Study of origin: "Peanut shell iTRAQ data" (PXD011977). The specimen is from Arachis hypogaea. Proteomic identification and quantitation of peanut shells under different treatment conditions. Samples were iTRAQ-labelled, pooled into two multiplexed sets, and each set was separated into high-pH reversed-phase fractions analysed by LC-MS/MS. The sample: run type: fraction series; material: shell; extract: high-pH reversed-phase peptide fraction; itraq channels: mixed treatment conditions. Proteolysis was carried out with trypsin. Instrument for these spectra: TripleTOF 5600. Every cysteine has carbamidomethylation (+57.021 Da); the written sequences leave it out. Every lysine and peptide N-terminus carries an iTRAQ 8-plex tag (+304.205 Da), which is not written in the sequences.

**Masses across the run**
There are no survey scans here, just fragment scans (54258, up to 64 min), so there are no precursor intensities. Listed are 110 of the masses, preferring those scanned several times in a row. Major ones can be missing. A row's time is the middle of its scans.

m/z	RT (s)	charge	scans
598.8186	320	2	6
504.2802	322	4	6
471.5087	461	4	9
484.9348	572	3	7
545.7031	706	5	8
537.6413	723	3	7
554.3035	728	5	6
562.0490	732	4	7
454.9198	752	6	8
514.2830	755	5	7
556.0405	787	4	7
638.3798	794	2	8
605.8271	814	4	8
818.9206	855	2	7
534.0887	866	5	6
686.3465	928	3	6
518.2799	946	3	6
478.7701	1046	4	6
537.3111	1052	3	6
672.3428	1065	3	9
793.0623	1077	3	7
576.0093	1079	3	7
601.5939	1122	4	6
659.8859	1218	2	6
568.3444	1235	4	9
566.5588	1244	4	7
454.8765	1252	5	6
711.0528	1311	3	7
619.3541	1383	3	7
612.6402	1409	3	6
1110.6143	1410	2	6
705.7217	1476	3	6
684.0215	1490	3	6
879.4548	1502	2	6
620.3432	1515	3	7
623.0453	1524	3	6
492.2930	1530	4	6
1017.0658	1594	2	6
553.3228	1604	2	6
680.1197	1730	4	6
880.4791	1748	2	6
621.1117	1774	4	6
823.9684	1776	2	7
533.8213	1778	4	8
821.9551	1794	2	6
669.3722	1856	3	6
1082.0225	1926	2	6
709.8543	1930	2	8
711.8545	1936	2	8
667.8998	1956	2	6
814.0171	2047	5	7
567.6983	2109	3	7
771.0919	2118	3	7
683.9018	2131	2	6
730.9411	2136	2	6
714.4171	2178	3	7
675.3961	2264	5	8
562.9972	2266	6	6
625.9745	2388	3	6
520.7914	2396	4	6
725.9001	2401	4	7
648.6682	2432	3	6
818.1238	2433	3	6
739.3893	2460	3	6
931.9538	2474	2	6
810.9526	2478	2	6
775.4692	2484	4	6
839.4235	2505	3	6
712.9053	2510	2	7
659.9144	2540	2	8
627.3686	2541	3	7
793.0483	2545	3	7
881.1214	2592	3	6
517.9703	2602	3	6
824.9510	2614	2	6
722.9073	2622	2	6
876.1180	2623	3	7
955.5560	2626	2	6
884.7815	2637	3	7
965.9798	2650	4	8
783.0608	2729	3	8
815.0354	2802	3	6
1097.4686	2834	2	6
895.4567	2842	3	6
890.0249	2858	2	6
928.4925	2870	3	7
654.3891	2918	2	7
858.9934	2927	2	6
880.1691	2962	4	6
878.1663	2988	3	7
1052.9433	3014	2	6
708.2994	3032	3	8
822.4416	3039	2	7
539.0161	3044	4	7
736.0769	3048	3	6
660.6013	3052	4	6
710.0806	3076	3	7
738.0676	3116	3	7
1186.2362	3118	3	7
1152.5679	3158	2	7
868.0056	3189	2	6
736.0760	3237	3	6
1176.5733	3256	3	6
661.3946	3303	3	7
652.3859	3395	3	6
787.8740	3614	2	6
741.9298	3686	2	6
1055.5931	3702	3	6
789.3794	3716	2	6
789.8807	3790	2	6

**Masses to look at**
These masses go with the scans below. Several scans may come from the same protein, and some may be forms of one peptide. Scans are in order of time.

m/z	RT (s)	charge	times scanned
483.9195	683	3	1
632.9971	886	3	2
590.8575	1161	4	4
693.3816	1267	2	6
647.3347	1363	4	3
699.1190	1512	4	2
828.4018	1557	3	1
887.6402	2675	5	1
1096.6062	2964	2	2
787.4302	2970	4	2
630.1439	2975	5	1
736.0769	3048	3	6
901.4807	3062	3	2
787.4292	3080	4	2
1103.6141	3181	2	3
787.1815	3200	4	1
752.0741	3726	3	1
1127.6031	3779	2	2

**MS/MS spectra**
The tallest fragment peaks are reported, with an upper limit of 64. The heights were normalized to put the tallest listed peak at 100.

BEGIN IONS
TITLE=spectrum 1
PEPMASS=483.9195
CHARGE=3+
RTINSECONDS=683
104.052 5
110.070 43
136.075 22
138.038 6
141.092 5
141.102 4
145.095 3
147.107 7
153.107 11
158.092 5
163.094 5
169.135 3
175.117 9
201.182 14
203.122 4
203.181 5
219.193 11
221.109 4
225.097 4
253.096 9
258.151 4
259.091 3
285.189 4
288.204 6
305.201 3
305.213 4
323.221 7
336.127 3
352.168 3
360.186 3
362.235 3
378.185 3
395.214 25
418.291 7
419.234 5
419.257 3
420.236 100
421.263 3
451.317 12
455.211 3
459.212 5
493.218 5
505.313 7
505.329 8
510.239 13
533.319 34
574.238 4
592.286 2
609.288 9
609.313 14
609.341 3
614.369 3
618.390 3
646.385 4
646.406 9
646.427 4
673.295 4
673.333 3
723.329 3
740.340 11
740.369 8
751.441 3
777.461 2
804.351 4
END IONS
Assignments:
- y1 +R, 175.117
- y3 +HM[+15.9949], 459.212
- y4 +D, 574.238
- y5 +V, 673.295
- y6 +M, 804.351
- b1 +D, 420.236
- b2 +I, 533.319
- b3 +I, 646.406
- b4 +M, 777.461
- y1-NH3, 158.092
- y3-CH4SO, 395.214
- y4-CH4SO, 510.239
- a2, 505.329
- immonium M, 104.052
- immonium H, 110.070
- intact tag, 305.213
Top hit: DIIMVDHM[+15.9949]R
Certainty: 99%

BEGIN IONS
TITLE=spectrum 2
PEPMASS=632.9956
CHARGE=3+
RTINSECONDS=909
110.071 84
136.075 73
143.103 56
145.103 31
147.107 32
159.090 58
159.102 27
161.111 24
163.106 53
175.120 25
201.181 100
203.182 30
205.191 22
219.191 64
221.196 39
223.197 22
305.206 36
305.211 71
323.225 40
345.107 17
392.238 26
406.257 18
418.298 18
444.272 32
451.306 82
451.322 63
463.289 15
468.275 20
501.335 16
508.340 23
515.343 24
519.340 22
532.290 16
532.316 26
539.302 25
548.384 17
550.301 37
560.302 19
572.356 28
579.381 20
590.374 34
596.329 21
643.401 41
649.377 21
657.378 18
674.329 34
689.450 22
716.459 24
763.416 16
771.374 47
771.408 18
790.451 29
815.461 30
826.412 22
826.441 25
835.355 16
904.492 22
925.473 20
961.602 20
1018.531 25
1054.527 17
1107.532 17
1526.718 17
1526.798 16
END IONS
Assignments:
- y1 +R, 175.120
- y5, 572.356
- y6 +A, 643.401
- y7 +F, 790.451
- y8 +N, 904.492
- y12++, 674.329
- b1 +S, 392.238
- b2 +A, 463.289
- b3 +S, 550.301
- b4 +V, 649.377
- b5 +N, 763.416
- b8 +N[+0.9840]DN, 1107.532
- b3-H2O, 532.290
- intact tag, 305.211
Top hit: SASVNN[+0.9840]DNFAQVAVR
Certainty: 75%
Other possibilities: SASVNNDNFAQVAVR selected as M+1 [5%]; another sequence or form [20%]
Either deamidation, or the instrument picked a heavier isotope.

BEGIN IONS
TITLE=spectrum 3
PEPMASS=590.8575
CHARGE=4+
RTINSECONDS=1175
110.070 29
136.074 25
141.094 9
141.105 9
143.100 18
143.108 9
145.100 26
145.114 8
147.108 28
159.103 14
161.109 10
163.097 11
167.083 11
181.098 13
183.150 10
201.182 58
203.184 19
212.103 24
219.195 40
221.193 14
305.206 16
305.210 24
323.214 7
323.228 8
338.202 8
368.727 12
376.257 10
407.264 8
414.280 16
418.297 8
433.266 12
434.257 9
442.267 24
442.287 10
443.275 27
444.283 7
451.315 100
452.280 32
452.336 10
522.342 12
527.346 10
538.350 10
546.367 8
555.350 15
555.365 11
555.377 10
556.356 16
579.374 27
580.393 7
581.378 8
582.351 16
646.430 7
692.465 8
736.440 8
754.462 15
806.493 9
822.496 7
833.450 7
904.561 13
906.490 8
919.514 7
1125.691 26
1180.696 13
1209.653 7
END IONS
Assignments: no ion series assigned
Top hit: unidentified

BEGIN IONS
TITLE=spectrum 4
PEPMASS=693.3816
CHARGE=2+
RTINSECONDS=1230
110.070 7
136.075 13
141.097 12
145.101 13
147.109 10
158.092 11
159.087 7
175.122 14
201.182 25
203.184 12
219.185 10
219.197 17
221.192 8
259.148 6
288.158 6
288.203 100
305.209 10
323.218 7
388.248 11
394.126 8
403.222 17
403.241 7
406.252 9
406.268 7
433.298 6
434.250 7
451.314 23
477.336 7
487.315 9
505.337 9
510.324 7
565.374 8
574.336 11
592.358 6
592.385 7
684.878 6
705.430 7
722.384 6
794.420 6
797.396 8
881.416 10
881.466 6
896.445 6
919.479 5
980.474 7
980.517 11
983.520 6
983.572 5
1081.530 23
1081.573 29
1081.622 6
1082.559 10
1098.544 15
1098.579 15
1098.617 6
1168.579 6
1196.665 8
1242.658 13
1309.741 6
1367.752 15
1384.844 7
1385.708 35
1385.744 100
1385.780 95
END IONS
Assignments:
- y1 +R, 175.122
- y2 +L, 288.203
- y3 +D, 403.222
- y6 +IYD, 794.420
- y7 +S, 881.466
- y8 +V, 980.517
- b1 +T, 406.268
- b2 +V, 505.337
- b3 +S, 592.358
- b6 +IYD, 983.520
- b7 +D, 1098.579
- y1-NH3, 158.092
- b2-H2O, 487.315
- a2, 477.336
- precursor-NH3++, 684.878
- precursor, 1385.780
- immonium Y, 136.075
Top hit: TVSIYDDLR
Certainty: 99%

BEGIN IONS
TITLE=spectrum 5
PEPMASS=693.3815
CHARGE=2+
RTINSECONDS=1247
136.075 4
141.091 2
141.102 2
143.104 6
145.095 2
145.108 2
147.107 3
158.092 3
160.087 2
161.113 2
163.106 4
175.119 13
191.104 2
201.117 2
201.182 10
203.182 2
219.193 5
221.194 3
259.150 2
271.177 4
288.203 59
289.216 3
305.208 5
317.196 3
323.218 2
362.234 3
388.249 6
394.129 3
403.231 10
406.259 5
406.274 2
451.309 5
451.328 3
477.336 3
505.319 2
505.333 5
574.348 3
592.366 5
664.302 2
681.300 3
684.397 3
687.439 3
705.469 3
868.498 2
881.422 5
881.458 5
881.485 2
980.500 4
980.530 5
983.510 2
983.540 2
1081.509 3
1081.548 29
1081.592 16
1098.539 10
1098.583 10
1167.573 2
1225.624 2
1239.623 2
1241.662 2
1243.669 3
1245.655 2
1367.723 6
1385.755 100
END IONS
The same precursor as scan 4 and at about the same time. The peaks in common include that scan's b2, b3, b6, b7, y1, y2, y3 and y8.
Assignments:
- y1 +R, 175.119
- y2 +L, 288.203
- y3 +D, 403.231
- y7, 881.422
- y8 +V, 980.500
- b1 +T, 406.259
- b2 +V, 505.333
- b3 +S, 592.366
- b5 +IY, 868.498
- b6 +D, 983.540
- b7 +D, 1098.583
- y1-NH3, 158.092
- y2-NH3, 271.177
- y5-NH3, 664.302
- b3-H2O, 574.348
- b4-H2O, 687.439
- a2, 477.336
- precursor, 1385.755
- immonium Y, 136.075
Top hit: TVSIYDDLR
Certainty: 99%

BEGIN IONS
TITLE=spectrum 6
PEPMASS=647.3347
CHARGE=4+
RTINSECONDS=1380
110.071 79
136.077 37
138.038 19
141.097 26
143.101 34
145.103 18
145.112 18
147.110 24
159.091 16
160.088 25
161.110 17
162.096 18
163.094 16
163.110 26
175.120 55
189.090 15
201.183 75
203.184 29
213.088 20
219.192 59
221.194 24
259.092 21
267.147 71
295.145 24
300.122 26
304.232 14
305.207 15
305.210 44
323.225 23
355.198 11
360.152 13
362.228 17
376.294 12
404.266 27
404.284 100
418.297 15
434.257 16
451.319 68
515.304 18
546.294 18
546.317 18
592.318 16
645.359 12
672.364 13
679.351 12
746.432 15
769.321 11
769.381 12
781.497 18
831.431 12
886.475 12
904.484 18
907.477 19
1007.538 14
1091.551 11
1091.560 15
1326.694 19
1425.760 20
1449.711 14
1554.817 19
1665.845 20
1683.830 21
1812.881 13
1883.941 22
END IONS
Assignments:
- y1 +R, 175.120
- y8, 904.484
- y11 +HER, 1326.694
- y12 +V, 1425.760
- y13 +E, 1554.817
- y14 +E, 1683.830
- y15 +E, 1812.881
- y16 +A, 1883.941
- b1 +V, 404.284
- y8-H2O, 886.475
- y13-NH3++, 769.381
- y14-H2O, 1665.845
- PSLG internal, 355.198
- immonium H, 110.071
Top hit: VPSDAEEEVHERPSLGLFDR
Certainty: 90%

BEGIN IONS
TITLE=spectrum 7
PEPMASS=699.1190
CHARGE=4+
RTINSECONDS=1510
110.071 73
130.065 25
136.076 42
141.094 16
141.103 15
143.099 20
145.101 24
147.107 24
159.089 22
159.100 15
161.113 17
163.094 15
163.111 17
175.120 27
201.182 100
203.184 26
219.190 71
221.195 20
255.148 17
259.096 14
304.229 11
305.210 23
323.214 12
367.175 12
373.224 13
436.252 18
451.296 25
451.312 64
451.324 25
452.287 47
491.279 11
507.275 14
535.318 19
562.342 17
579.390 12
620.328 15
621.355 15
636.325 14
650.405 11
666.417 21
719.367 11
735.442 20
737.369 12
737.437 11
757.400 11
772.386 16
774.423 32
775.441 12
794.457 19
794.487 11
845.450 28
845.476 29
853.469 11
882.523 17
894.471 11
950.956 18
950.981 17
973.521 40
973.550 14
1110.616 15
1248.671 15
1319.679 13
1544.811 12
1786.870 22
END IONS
Assignments:
- y1 +K, 451.312
- y3 +AQ, 650.405
- y4 +S, 737.437
- y5 +G, 794.457
- b2 +WE, 620.328
- b10++, 772.386
- b12 +WG, 1786.870
- b13++ +N, 950.956
- y2-NH3, 562.342
- immonium Y, 136.076
- immonium W, 159.089
- intact tag, 305.210
Top hit: WEYSTRPVYGWGNVGSAQK
Certainty: 90%

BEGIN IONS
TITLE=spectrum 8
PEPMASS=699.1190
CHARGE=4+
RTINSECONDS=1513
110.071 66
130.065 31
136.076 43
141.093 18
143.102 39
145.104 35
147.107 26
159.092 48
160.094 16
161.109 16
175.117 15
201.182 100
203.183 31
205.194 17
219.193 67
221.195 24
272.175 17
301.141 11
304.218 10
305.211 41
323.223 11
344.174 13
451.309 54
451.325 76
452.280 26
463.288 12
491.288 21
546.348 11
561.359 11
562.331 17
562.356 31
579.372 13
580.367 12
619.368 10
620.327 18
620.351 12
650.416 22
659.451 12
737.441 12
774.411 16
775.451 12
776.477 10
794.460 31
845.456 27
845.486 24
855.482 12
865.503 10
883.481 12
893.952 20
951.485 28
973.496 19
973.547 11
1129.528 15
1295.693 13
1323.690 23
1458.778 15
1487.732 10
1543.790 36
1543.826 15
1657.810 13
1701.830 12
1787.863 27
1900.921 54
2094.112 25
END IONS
The same precursor as scan 7 and at about the same time. The peaks in common include that scan's b2, y1, y3, y4 and y5.
Assignments:
- y1 +K, 451.309
- y2 +Q, 579.372
- y3 +A, 650.416
- y4 +S, 737.441
- y5 +G, 794.460
- b1 +W, 491.288
- b2 +E, 620.327
- b8, 1323.690
- b10 +YG, 1543.790
- b12++ +WG, 893.952
- b13 +N, 1900.921
- y2-H2O, 561.359
- y2-NH3, 562.356
- a1, 463.288
- a8, 1295.693
- immonium Y, 136.076
- immonium W, 159.092
- intact tag, 305.211
- immonium W isotope, 160.094
Top hit: WEYSTRPVYGWGNVGSAQK
Certainty: 99%

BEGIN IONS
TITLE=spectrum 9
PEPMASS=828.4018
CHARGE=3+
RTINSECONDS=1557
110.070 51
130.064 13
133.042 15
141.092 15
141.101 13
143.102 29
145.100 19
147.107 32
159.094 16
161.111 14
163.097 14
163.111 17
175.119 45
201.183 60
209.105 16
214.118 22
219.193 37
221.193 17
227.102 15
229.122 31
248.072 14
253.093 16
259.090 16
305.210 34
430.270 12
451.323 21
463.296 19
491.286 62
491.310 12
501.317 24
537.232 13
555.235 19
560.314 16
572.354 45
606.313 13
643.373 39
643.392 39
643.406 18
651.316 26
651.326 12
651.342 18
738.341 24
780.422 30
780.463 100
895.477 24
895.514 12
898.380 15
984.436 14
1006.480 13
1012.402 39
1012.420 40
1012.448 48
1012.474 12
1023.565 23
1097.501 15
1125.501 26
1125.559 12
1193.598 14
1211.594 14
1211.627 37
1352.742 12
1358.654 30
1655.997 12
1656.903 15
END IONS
Assignments:
- y1 +R, 175.119
- y4 +AIA, 430.270
- y5 +A, 501.317
- y6 +A, 572.354
- y7 +A, 643.392
- y8 +H, 780.463
- y9 +D, 895.477
- y12 +STQ, 1211.627
- y12++, 606.313
- b1 +W, 491.286
- b2 +C, 651.326
- b3 +S, 738.341
- b4 +C, 898.380
- b5 +N, 1012.420
- b6 +I, 1125.501
- y12-H2O, 1193.598
- a1, 463.296
- a5, 984.436
- AAA internal, 214.118
- immonium H, 110.070
- immonium C(cam), 133.042
- immonium W, 159.094
Top hit: WCSCNIFSTQDHAAAAIAR
Certainty: 99%

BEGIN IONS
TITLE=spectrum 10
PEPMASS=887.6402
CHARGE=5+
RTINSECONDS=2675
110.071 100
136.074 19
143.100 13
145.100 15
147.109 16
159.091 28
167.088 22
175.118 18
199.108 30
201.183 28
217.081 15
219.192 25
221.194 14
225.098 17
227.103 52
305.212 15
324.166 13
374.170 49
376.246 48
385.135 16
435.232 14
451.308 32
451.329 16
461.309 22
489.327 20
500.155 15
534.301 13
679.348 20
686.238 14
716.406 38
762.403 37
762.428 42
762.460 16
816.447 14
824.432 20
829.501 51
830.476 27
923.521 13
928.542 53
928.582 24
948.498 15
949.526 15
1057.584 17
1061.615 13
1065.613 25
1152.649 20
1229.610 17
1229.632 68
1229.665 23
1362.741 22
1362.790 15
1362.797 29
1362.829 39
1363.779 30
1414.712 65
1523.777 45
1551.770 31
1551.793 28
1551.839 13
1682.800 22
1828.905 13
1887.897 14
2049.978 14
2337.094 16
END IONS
Assignments:
- y1 +R, 175.118
- y7, 716.406
- y8 +L, 829.501
- y9 +V, 928.542
- y10 +H, 1065.613
- y11 +S, 1152.649
- y13 +PL, 1362.790
- b1 +R, 461.309
- b4 +PEE, 816.447
- b7 +IGA, 1057.584
- b9 +GD, 1229.632
- b10++ +Q, 679.348
- b11 +G, 1414.712
- b12 +H, 1551.793
- b13 +M, 1682.800
- b16 +FGY, 2049.978
- b19 +ATD, 2337.094
- a12, 1523.777
- SHV internal, 324.166
- PEF internal, 374.170
- PLSH internal, 435.232
- PLSHV internal, 534.301
- immonium H, 110.071
- immonium Y, 136.074
- intact tag, 305.212
Top hit: RPEEIGAGDQGHMFGYATDETPEFMPLSHVLATQLGAR selected as M+1
Certainty: 90%

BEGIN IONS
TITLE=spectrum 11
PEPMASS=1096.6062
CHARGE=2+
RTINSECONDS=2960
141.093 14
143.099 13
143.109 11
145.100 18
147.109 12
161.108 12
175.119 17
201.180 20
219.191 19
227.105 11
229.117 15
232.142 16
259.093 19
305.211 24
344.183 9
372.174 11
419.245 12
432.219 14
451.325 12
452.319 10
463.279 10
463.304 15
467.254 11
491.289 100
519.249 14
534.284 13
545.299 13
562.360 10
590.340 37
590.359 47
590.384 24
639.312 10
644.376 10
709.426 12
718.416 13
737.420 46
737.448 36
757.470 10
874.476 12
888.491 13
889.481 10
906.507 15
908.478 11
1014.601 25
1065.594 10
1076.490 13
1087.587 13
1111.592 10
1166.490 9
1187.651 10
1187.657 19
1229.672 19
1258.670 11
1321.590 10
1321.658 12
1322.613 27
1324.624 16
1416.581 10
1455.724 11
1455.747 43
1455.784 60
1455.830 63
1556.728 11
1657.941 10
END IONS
Assignments:
- y1 +R, 175.119
- y2 +G, 232.142
- y4 +AE, 432.219
- y5 +L, 545.299
- y6 +V, 644.376
- y7 +I, 757.470
- y10 +SGI, 1014.601
- y12 +TN, 1229.672
- y14 +PE, 1455.784
- b1 +W, 491.289
- b2 +V, 590.359
- b3 +F, 737.420
- y11-NH3, 1111.592
- a1, 463.304
- a2, 562.360
- a3, 709.426
- precursor-H2O++, 1087.587
- intact tag, 305.211
Top hit: WVFPETNSGIIVLAEGR
Certainty: 99%

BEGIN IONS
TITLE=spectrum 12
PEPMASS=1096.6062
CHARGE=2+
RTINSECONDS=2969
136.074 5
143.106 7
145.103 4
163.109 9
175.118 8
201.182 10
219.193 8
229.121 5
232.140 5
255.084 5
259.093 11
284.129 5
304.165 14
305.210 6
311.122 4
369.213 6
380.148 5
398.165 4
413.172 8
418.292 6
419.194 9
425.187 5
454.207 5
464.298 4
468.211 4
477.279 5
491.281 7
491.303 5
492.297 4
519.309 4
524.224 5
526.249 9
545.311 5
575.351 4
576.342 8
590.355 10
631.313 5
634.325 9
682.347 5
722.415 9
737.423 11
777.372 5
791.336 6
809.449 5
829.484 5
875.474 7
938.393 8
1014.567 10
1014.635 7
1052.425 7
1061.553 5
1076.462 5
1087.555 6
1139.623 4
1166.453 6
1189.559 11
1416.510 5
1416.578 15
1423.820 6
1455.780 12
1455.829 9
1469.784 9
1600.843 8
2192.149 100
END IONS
The same precursor as scan 11 and at about the same time. Recurring here: scan 11's b2, b3, y1, y2, y5 and y14.
Assignments:
- y1 +R, 175.118
- y2 +G, 232.140
- y5 +LAE, 545.311
- y14, 1455.780
- b2 +WV, 590.355
- b3 +F, 737.423
- intact tag, 305.210
Top hit: WVFPETNSGIIVLAEGR
Certainty: 90%

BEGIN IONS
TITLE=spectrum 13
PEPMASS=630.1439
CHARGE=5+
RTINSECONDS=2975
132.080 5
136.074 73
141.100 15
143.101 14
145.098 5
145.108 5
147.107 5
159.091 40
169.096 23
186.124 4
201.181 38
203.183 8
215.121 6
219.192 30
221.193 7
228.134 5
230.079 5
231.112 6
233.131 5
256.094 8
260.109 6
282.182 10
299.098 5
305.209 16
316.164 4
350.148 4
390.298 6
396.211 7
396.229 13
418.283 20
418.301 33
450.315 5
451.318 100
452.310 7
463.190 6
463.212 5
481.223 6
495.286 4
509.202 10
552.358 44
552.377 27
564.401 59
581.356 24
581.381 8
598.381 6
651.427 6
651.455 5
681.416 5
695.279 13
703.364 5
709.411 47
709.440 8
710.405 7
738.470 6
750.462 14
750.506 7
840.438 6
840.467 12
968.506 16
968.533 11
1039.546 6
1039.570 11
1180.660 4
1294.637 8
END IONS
Assignments:
- y1 +K, 451.318
- y2 +T, 552.358
- y3 +V, 651.427
- y4 +S, 738.470
- y8, 1180.660
- y15++, 968.533
- b1 +L, 418.301
- b2 +Y, 581.356
- b3 +Q, 709.411
- b4 +M, 840.467
- b5 +Q, 968.506
- b6 +A, 1039.546
- b9-H2O, 1294.637
- a1, 390.298
- a3, 681.416
- PA-CO internal, 141.100
- PA internal, 169.096
- IN internal, 228.134
- FPA internal, 316.164
- PAINV internal, 495.286
- immonium Y, 136.074
- intact tag, 305.209
Top hit: LYQMQAN[+0.9840]GTLLFPAINVNDSVTK
Certainty: 80%
Other possibilities: another sequence or form [20%]

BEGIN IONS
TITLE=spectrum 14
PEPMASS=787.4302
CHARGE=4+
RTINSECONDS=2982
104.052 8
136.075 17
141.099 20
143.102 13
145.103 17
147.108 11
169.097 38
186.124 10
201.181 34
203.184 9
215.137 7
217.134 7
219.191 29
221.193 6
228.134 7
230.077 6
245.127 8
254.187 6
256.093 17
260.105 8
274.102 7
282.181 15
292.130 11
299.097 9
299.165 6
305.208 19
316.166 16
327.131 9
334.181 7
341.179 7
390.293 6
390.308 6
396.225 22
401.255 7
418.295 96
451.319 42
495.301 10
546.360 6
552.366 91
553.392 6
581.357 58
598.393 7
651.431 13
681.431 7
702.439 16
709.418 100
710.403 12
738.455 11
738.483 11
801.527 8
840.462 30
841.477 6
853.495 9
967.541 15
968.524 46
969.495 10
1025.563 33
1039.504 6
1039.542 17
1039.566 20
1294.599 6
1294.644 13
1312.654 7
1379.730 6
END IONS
Assignments:
- y1 +K, 451.319
- y2 +T, 552.366
- y3 +V, 651.431
- y4 +S, 738.455
- y5 +D, 853.495
- y6 +N, 967.541
- b1 +L, 418.295
- b2 +Y, 581.357
- b3 +Q, 709.418
- b4 +M, 840.462
- b5 +Q, 968.524
- b6 +A, 1039.566
- b9 +N[+0.9840]GT, 1312.654
- b9-H2O, 1294.644
- a1, 390.308
- a3, 681.431
- PA internal, 169.097
- TL internal, 215.137
- FP-CO internal, 217.134
- IN internal, 228.134
- ND internal, 230.077
- FP internal, 245.127
- N[+0.9840]GT-H2O internal, 256.093
- QM internal, 260.105
- N[+0.9840]GT internal, 274.102
- PAI internal, 282.181
- YQ internal, 292.130
- FPA internal, 316.166
- PAIN internal, 396.225
- immonium M, 104.052
- immonium Y, 136.075
Top hit: LYQMQAN[+0.9840]GTLLFPAINVNDSVTK
Certainty: 95%

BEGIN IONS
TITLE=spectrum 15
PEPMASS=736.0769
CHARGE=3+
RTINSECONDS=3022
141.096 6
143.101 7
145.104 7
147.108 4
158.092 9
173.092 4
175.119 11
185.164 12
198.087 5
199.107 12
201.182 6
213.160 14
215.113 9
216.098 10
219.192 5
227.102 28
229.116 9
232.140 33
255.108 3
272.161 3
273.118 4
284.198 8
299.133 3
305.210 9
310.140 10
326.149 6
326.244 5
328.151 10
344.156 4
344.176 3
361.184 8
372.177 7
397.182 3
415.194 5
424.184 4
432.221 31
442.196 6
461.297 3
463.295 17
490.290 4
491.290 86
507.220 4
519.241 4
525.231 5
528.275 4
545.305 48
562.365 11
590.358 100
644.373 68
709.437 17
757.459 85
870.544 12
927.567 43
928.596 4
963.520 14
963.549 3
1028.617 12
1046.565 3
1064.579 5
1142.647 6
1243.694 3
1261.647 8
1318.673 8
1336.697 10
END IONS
Assignments:
- y1 +R, 175.119
- y2 +G, 232.140
- y3 +E, 361.184
- y4 +A, 432.221
- y5 +L, 545.305
- y6 +V, 644.373
- y7 +I, 757.459
- y8 +I, 870.544
- y9 +G, 927.567
- y10 +T, 1028.617
- y11 +N, 1142.647
- y12 +T, 1243.694
- b1 +W, 491.290
- b2 +V, 590.358
- b5 +FPE, 963.520
- b6 +T, 1064.579
- b9 +NTG, 1336.697
- y1-NH3, 158.092
- y2-NH3, 215.113
- y3-NH3, 344.156
- y4-NH3, 415.194
- y5-NH3, 528.275
- b6-H2O, 1046.565
- b8-H2O, 1261.647
- b9-H2O, 1318.673
- a1, 463.295
- a2, 562.365
- a3, 709.437
- IV-CO internal, 185.164
- TN-H2O internal, 198.087
- PE-CO internal, 199.107
- IV internal, 213.160
- TN internal, 216.098
- PE internal, 227.102
- NTG-H2O internal, 255.108
- TGI internal, 272.161
- NTG internal, 273.118
- GII internal, 284.198
- PET-H2O internal, 310.140
- IIV internal, 326.244
- PET internal, 328.151
- PETN internal, 442.196
- intact tag, 305.210
Top hit: WVFPETNTGIIVLAEGR
Certainty: 99%

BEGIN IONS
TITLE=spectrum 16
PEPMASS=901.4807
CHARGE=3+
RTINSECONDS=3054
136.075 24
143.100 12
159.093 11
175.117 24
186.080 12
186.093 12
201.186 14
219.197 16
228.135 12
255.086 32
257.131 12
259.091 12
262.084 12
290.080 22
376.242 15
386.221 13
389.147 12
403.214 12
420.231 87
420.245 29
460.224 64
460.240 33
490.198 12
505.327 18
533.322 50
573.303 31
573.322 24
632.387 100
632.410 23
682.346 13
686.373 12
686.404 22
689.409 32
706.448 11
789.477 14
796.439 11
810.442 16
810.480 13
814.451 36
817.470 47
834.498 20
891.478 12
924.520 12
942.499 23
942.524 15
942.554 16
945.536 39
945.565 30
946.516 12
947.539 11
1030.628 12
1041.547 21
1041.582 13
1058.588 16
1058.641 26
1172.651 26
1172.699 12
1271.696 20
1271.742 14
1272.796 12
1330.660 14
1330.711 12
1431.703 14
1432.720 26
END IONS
Assignments:
- y1 +R, 175.117
- y4 +GNN, 460.224
- y5 +L, 573.303
- y6 +L, 686.404
- y7 +Q, 814.451
- y8 +Q, 942.499
- y9 +V, 1041.582
- y11 +CE, 1330.660
- y12 +T, 1431.703
- b1 +D, 420.245
- b2 +I, 533.322
- b3 +V, 632.387
- b4 +G, 689.409
- b5 +Q, 817.470
- b6 +Q, 945.536
- b8 +IN, 1172.651
- b9 +V, 1271.742
- a2, 505.327
- a5, 789.477
- IN internal, 228.135
- TC internal, 262.084
- CE internal, 290.080
- CEV internal, 389.147
- VTCE internal, 490.198
Top hit: DIVGQQINVTCEVQQLLGNNR
Certainty: 99%

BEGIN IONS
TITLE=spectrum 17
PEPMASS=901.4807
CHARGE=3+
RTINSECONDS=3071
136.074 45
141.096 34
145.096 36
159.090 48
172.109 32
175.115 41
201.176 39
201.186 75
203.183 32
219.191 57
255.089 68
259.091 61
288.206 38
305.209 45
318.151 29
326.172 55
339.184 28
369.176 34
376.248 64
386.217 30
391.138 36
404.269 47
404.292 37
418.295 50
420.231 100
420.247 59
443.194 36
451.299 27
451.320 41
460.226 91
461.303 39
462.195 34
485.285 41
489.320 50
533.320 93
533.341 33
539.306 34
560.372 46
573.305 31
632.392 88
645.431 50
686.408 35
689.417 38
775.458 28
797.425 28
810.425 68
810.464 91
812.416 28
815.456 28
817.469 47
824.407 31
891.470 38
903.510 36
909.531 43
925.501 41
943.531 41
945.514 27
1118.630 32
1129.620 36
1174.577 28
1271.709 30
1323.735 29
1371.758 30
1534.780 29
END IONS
Same precursor as scan 16 and at about the same time. Shared peaks include scan 16's b1, b2, b3, b4, b5, b6, y4 and y5.
Assignments:
- y4, 460.226
- y5 +L, 573.305
- b1 +D, 420.247
- b2 +I, 533.320
- b3 +V, 632.392
- b4 +G, 689.417
- b5 +Q, 817.469
- b6 +Q, 945.514
- b9 +INV, 1271.709
- y4-NH3, 443.194
- y7-NH3, 797.425
- y8-NH3, 925.501
- intact tag, 305.209
Top hit: DIVGQQINVTCEVQQLLGNNR
Certainty: 90%

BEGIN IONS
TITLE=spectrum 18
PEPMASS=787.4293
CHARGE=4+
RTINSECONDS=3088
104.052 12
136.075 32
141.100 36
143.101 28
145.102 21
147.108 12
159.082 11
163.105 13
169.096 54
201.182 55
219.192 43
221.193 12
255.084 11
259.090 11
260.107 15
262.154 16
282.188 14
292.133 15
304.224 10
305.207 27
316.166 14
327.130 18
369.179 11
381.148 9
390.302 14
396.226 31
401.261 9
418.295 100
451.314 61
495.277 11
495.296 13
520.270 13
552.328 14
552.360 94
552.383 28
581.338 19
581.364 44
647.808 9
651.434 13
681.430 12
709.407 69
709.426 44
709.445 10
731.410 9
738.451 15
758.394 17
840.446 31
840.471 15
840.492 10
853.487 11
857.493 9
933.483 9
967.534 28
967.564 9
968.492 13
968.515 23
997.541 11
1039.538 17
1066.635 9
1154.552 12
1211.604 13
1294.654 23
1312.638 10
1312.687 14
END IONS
The same precursor as scan 14, but 2 min later. The peaks in common include that scan's b4, b5, b9, y1, y2, y3, y5 and y6.
Assignments:
- y1 +K, 451.314
- y2 +T, 552.360
- y3 +V, 651.434
- y5 +DS, 853.487
- y6 +N, 967.534
- y11++, 731.410
- b1 +L, 418.295
- b2 +Y, 581.364
- b3 +Q, 709.426
- b4 +M, 840.471
- b5 +Q, 968.515
- b6 +A, 1039.538
- b8 +N[+0.9840]G, 1211.604
- b9 +T, 1312.638
- b9-H2O, 1294.654
- a1, 390.302
- a3, 681.430
- PA-CO internal, 141.100
- PA internal, 169.096
- QM internal, 260.107
- FPA internal, 316.166
- immonium M, 104.052
- immonium Y, 136.075
Top hit: LYQMQAN[+0.9840]GTLLFPAINVNDSVTK
Certainty: 95%

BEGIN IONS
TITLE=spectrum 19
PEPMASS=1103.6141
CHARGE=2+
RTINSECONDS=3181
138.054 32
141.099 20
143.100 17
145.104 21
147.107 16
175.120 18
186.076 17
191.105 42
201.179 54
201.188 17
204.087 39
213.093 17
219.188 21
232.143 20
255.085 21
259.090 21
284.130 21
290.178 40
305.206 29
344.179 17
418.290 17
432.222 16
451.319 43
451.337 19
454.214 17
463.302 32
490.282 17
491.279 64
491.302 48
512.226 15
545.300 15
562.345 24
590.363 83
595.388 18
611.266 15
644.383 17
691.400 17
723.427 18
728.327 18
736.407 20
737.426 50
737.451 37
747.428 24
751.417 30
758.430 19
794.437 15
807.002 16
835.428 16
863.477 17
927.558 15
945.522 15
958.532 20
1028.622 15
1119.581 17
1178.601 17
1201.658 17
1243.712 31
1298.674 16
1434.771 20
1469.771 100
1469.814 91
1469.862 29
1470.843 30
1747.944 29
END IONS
The same neutral mass as scan 15, at another charge, but 3 min later. The peaks in common include scan 15's y1, y2, y4, y5, y6, y9, y10 and y12.
Assignments:
- y1 +R, 175.120
- y2 +G, 232.143
- y4 +AE, 432.222
- y5 +L, 545.300
- y6 +V, 644.383
- y9 +GII, 927.558
- y10 +T, 1028.622
- y12 +TN, 1243.712
- y14 +PE, 1469.814
- b2 +WV, 590.363
- b3 +F, 737.426
- b7, 1178.601
- b5-H2O, 945.522
- a1, 463.302
Top hit: WVFPETNTGIIVLAEGR
Certainty: 99%

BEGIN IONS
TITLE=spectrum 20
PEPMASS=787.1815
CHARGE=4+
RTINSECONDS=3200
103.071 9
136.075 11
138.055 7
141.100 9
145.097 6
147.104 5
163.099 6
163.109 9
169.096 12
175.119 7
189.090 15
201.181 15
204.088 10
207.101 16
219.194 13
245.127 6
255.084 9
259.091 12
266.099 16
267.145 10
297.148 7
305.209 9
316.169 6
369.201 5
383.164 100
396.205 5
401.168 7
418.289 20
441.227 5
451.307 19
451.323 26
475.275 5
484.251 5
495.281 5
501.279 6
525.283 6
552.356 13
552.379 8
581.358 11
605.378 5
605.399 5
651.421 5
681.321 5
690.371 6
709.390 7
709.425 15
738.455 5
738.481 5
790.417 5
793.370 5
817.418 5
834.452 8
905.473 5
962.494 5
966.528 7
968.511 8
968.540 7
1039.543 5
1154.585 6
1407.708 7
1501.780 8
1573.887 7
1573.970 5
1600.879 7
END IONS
Relative to scan 18, this peptide measures about 0.99 Da lighter. Recurring here: scan 18's b1, b2, b3, b5, b6, y1, y2 and y3.
Assignments:
- y1 +K, 451.323
- y2 +T, 552.356
- y3 +V, 651.421
- y4 +S, 738.455
- y15++, 968.540
- b1 +L, 418.289
- b2 +Y, 581.358
- b3 +Q, 709.425
- b5 +MQ, 968.511
- b6 +A, 1039.543
- y6-H2O++, 475.275
- y7-NH3++, 525.283
- b10-NH3, 1407.708
- immonium Y, 136.075
- intact tag, 305.209
Top hit: LYQMQANGTLLFPAINVNDSVTK
Certainty: 90%

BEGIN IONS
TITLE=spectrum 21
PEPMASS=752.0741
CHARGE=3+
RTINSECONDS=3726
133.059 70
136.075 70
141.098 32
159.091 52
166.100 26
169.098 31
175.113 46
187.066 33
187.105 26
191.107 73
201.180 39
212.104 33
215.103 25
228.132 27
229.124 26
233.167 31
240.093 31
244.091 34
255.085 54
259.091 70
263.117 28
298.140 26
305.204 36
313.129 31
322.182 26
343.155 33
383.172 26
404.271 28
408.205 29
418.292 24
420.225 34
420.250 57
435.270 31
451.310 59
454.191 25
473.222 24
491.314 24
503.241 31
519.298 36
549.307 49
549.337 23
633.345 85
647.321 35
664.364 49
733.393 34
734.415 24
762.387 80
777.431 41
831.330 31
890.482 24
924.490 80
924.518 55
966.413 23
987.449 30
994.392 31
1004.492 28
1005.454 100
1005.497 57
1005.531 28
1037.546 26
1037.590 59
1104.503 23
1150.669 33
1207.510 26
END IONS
Assignments:
- y2 +FR, 322.182
- y3 +I, 435.270
- y4 +N, 549.307
- y6 +ID, 777.431
- y7 +F, 924.490
- y8 +L, 1037.590
- y9 +L, 1150.669
- b2 +DV, 519.298
- b3 +N, 633.345
- b4 +E, 762.387
- b6 +QD, 1005.497
- y5-NH3, 647.321
- b6-H2O, 987.449
- a2, 491.314
Top hit: DVNEQDVLLFIDNIFR
Certainty: 99%

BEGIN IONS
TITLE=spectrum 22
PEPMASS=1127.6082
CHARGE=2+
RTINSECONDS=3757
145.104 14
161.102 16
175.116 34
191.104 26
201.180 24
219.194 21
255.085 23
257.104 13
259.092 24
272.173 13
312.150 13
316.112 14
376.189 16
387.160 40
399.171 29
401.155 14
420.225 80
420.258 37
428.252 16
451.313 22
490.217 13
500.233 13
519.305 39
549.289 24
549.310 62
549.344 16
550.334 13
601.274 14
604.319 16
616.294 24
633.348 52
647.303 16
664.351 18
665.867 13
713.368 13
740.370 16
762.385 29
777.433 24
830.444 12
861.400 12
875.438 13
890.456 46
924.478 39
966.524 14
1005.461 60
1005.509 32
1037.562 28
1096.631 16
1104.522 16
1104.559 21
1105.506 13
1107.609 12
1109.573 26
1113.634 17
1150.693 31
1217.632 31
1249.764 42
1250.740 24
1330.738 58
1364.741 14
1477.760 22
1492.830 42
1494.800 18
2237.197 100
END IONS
The same neutral mass as scan 21, at another charge. Recurring here: that scan's b2, b3, b4, y4, y6 and y7.
Assignments:
- y1 +R, 175.116
- y4 +NIF, 549.310
- y5 +D, 664.351
- y6 +I, 777.433
- y7 +F, 924.478
- y8 +L, 1037.562
- y11 +DVL, 1364.741
- y12 +Q, 1492.830
- b2 +DV, 519.305
- b3 +N, 633.348
- b4 +E, 762.385
- b5 +Q, 890.456
- b6 +D, 1005.461
- b7 +V, 1104.559
- b8 +L, 1217.632
- b9 +L, 1330.738
- b10 +F, 1477.760
- y5-NH3, 647.303
Top hit: DVNEQDVLLFIDNIFR
Certainty: 99%

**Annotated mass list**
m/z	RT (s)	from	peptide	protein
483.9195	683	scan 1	DIIMVDHM[+15.9949]R	Adenosylhomocysteinase (A0A444ZRU7)
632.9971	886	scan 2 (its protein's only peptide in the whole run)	SASVNN[+0.9840]DNFAQVAVR (uncertain)	Uncharacterized protein (A0A444X690), if the peptide is right (rests on one peptide)
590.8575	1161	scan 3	unknown	-
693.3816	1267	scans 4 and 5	TVSIYDDLR	TOG domain-containing protein (A0A445CP60)
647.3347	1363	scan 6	VPSDAEEEVHERPSLGLFDR	TOG domain-containing protein (A0A445CP60)
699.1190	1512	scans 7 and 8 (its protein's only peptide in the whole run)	WEYSTRPVYGWGNVGSAQK	Tocopherol cyclase (A0A445B4E1) (rests on one peptide)
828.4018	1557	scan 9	WCSCNIFSTQDHAAAAIAR	Adenosylhomocysteinase (A0A444ZRU7)
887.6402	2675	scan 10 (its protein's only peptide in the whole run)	RPEEIGAGDQGHMFGYATDETPEFMPLSHVLATQLGAR selected as M+1	S-adenosylmethionine synthase (I6XQQ7) (rests on one peptide)
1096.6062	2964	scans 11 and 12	WVFPETNSGIIVLAEGR	a variant or close relative of Adenosylhomocysteinase (A0A444ZRU7)
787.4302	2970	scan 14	LYQMQAN[+0.9840]GTLLFPAINVNDSVTK	Adenosylhomocysteinase (A0A444ZRU7)
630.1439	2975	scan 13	LYQMQAN[+0.9840]GTLLFPAINVNDSVTK (uncertain)	Adenosylhomocysteinase (A0A444ZRU7), if the peptide is right
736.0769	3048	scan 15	WVFPETNTGIIVLAEGR	Adenosylhomocysteinase (A0A444ZRU7)
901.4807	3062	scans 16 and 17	DIVGQQINVTCEVQQLLGNNR	ATP synthase subunit beta, plastid (A0A445AGZ1)
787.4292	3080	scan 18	LYQMQAN[+0.9840]GTLLFPAINVNDSVTK	Adenosylhomocysteinase (A0A444ZRU7)
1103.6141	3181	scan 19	WVFPETNTGIIVLAEGR	Adenosylhomocysteinase (A0A444ZRU7)
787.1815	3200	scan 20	LYQMQANGTLLFPAINVNDSVTK	Adenosylhomocysteinase (A0A444ZRU7)
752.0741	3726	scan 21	DVNEQDVLLFIDNIFR	ATP synthase subunit beta, plastid (A0A445AGZ1)
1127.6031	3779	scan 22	DVNEQDVLLFIDNIFR	ATP synthase subunit beta, plastid (A0A445AGZ1)

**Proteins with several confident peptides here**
- Scans 1, 9, 11, 12, 14, 15, 18, 19 and 20: 5 peptides of Adenosylhomocysteinase (Ahy_B03g061767, A0A444ZRU7) or of its close relatives. Scan 13 may belong here too.
- Scans 4, 5 and 6: 2 peptides of TOG domain-containing protein (Ahy_A06g027591, A0A445CP60). These scans cover residues 57-65 and 977-996 of its 2713 residues.
- Scans 16, 17, 21 and 22: 2 peptides of ATP synthase subunit beta, plastid (Ahy_B02g059665, A0A445AGZ1). These scans cover residues 47-67 and 256-271 of its 617 residues.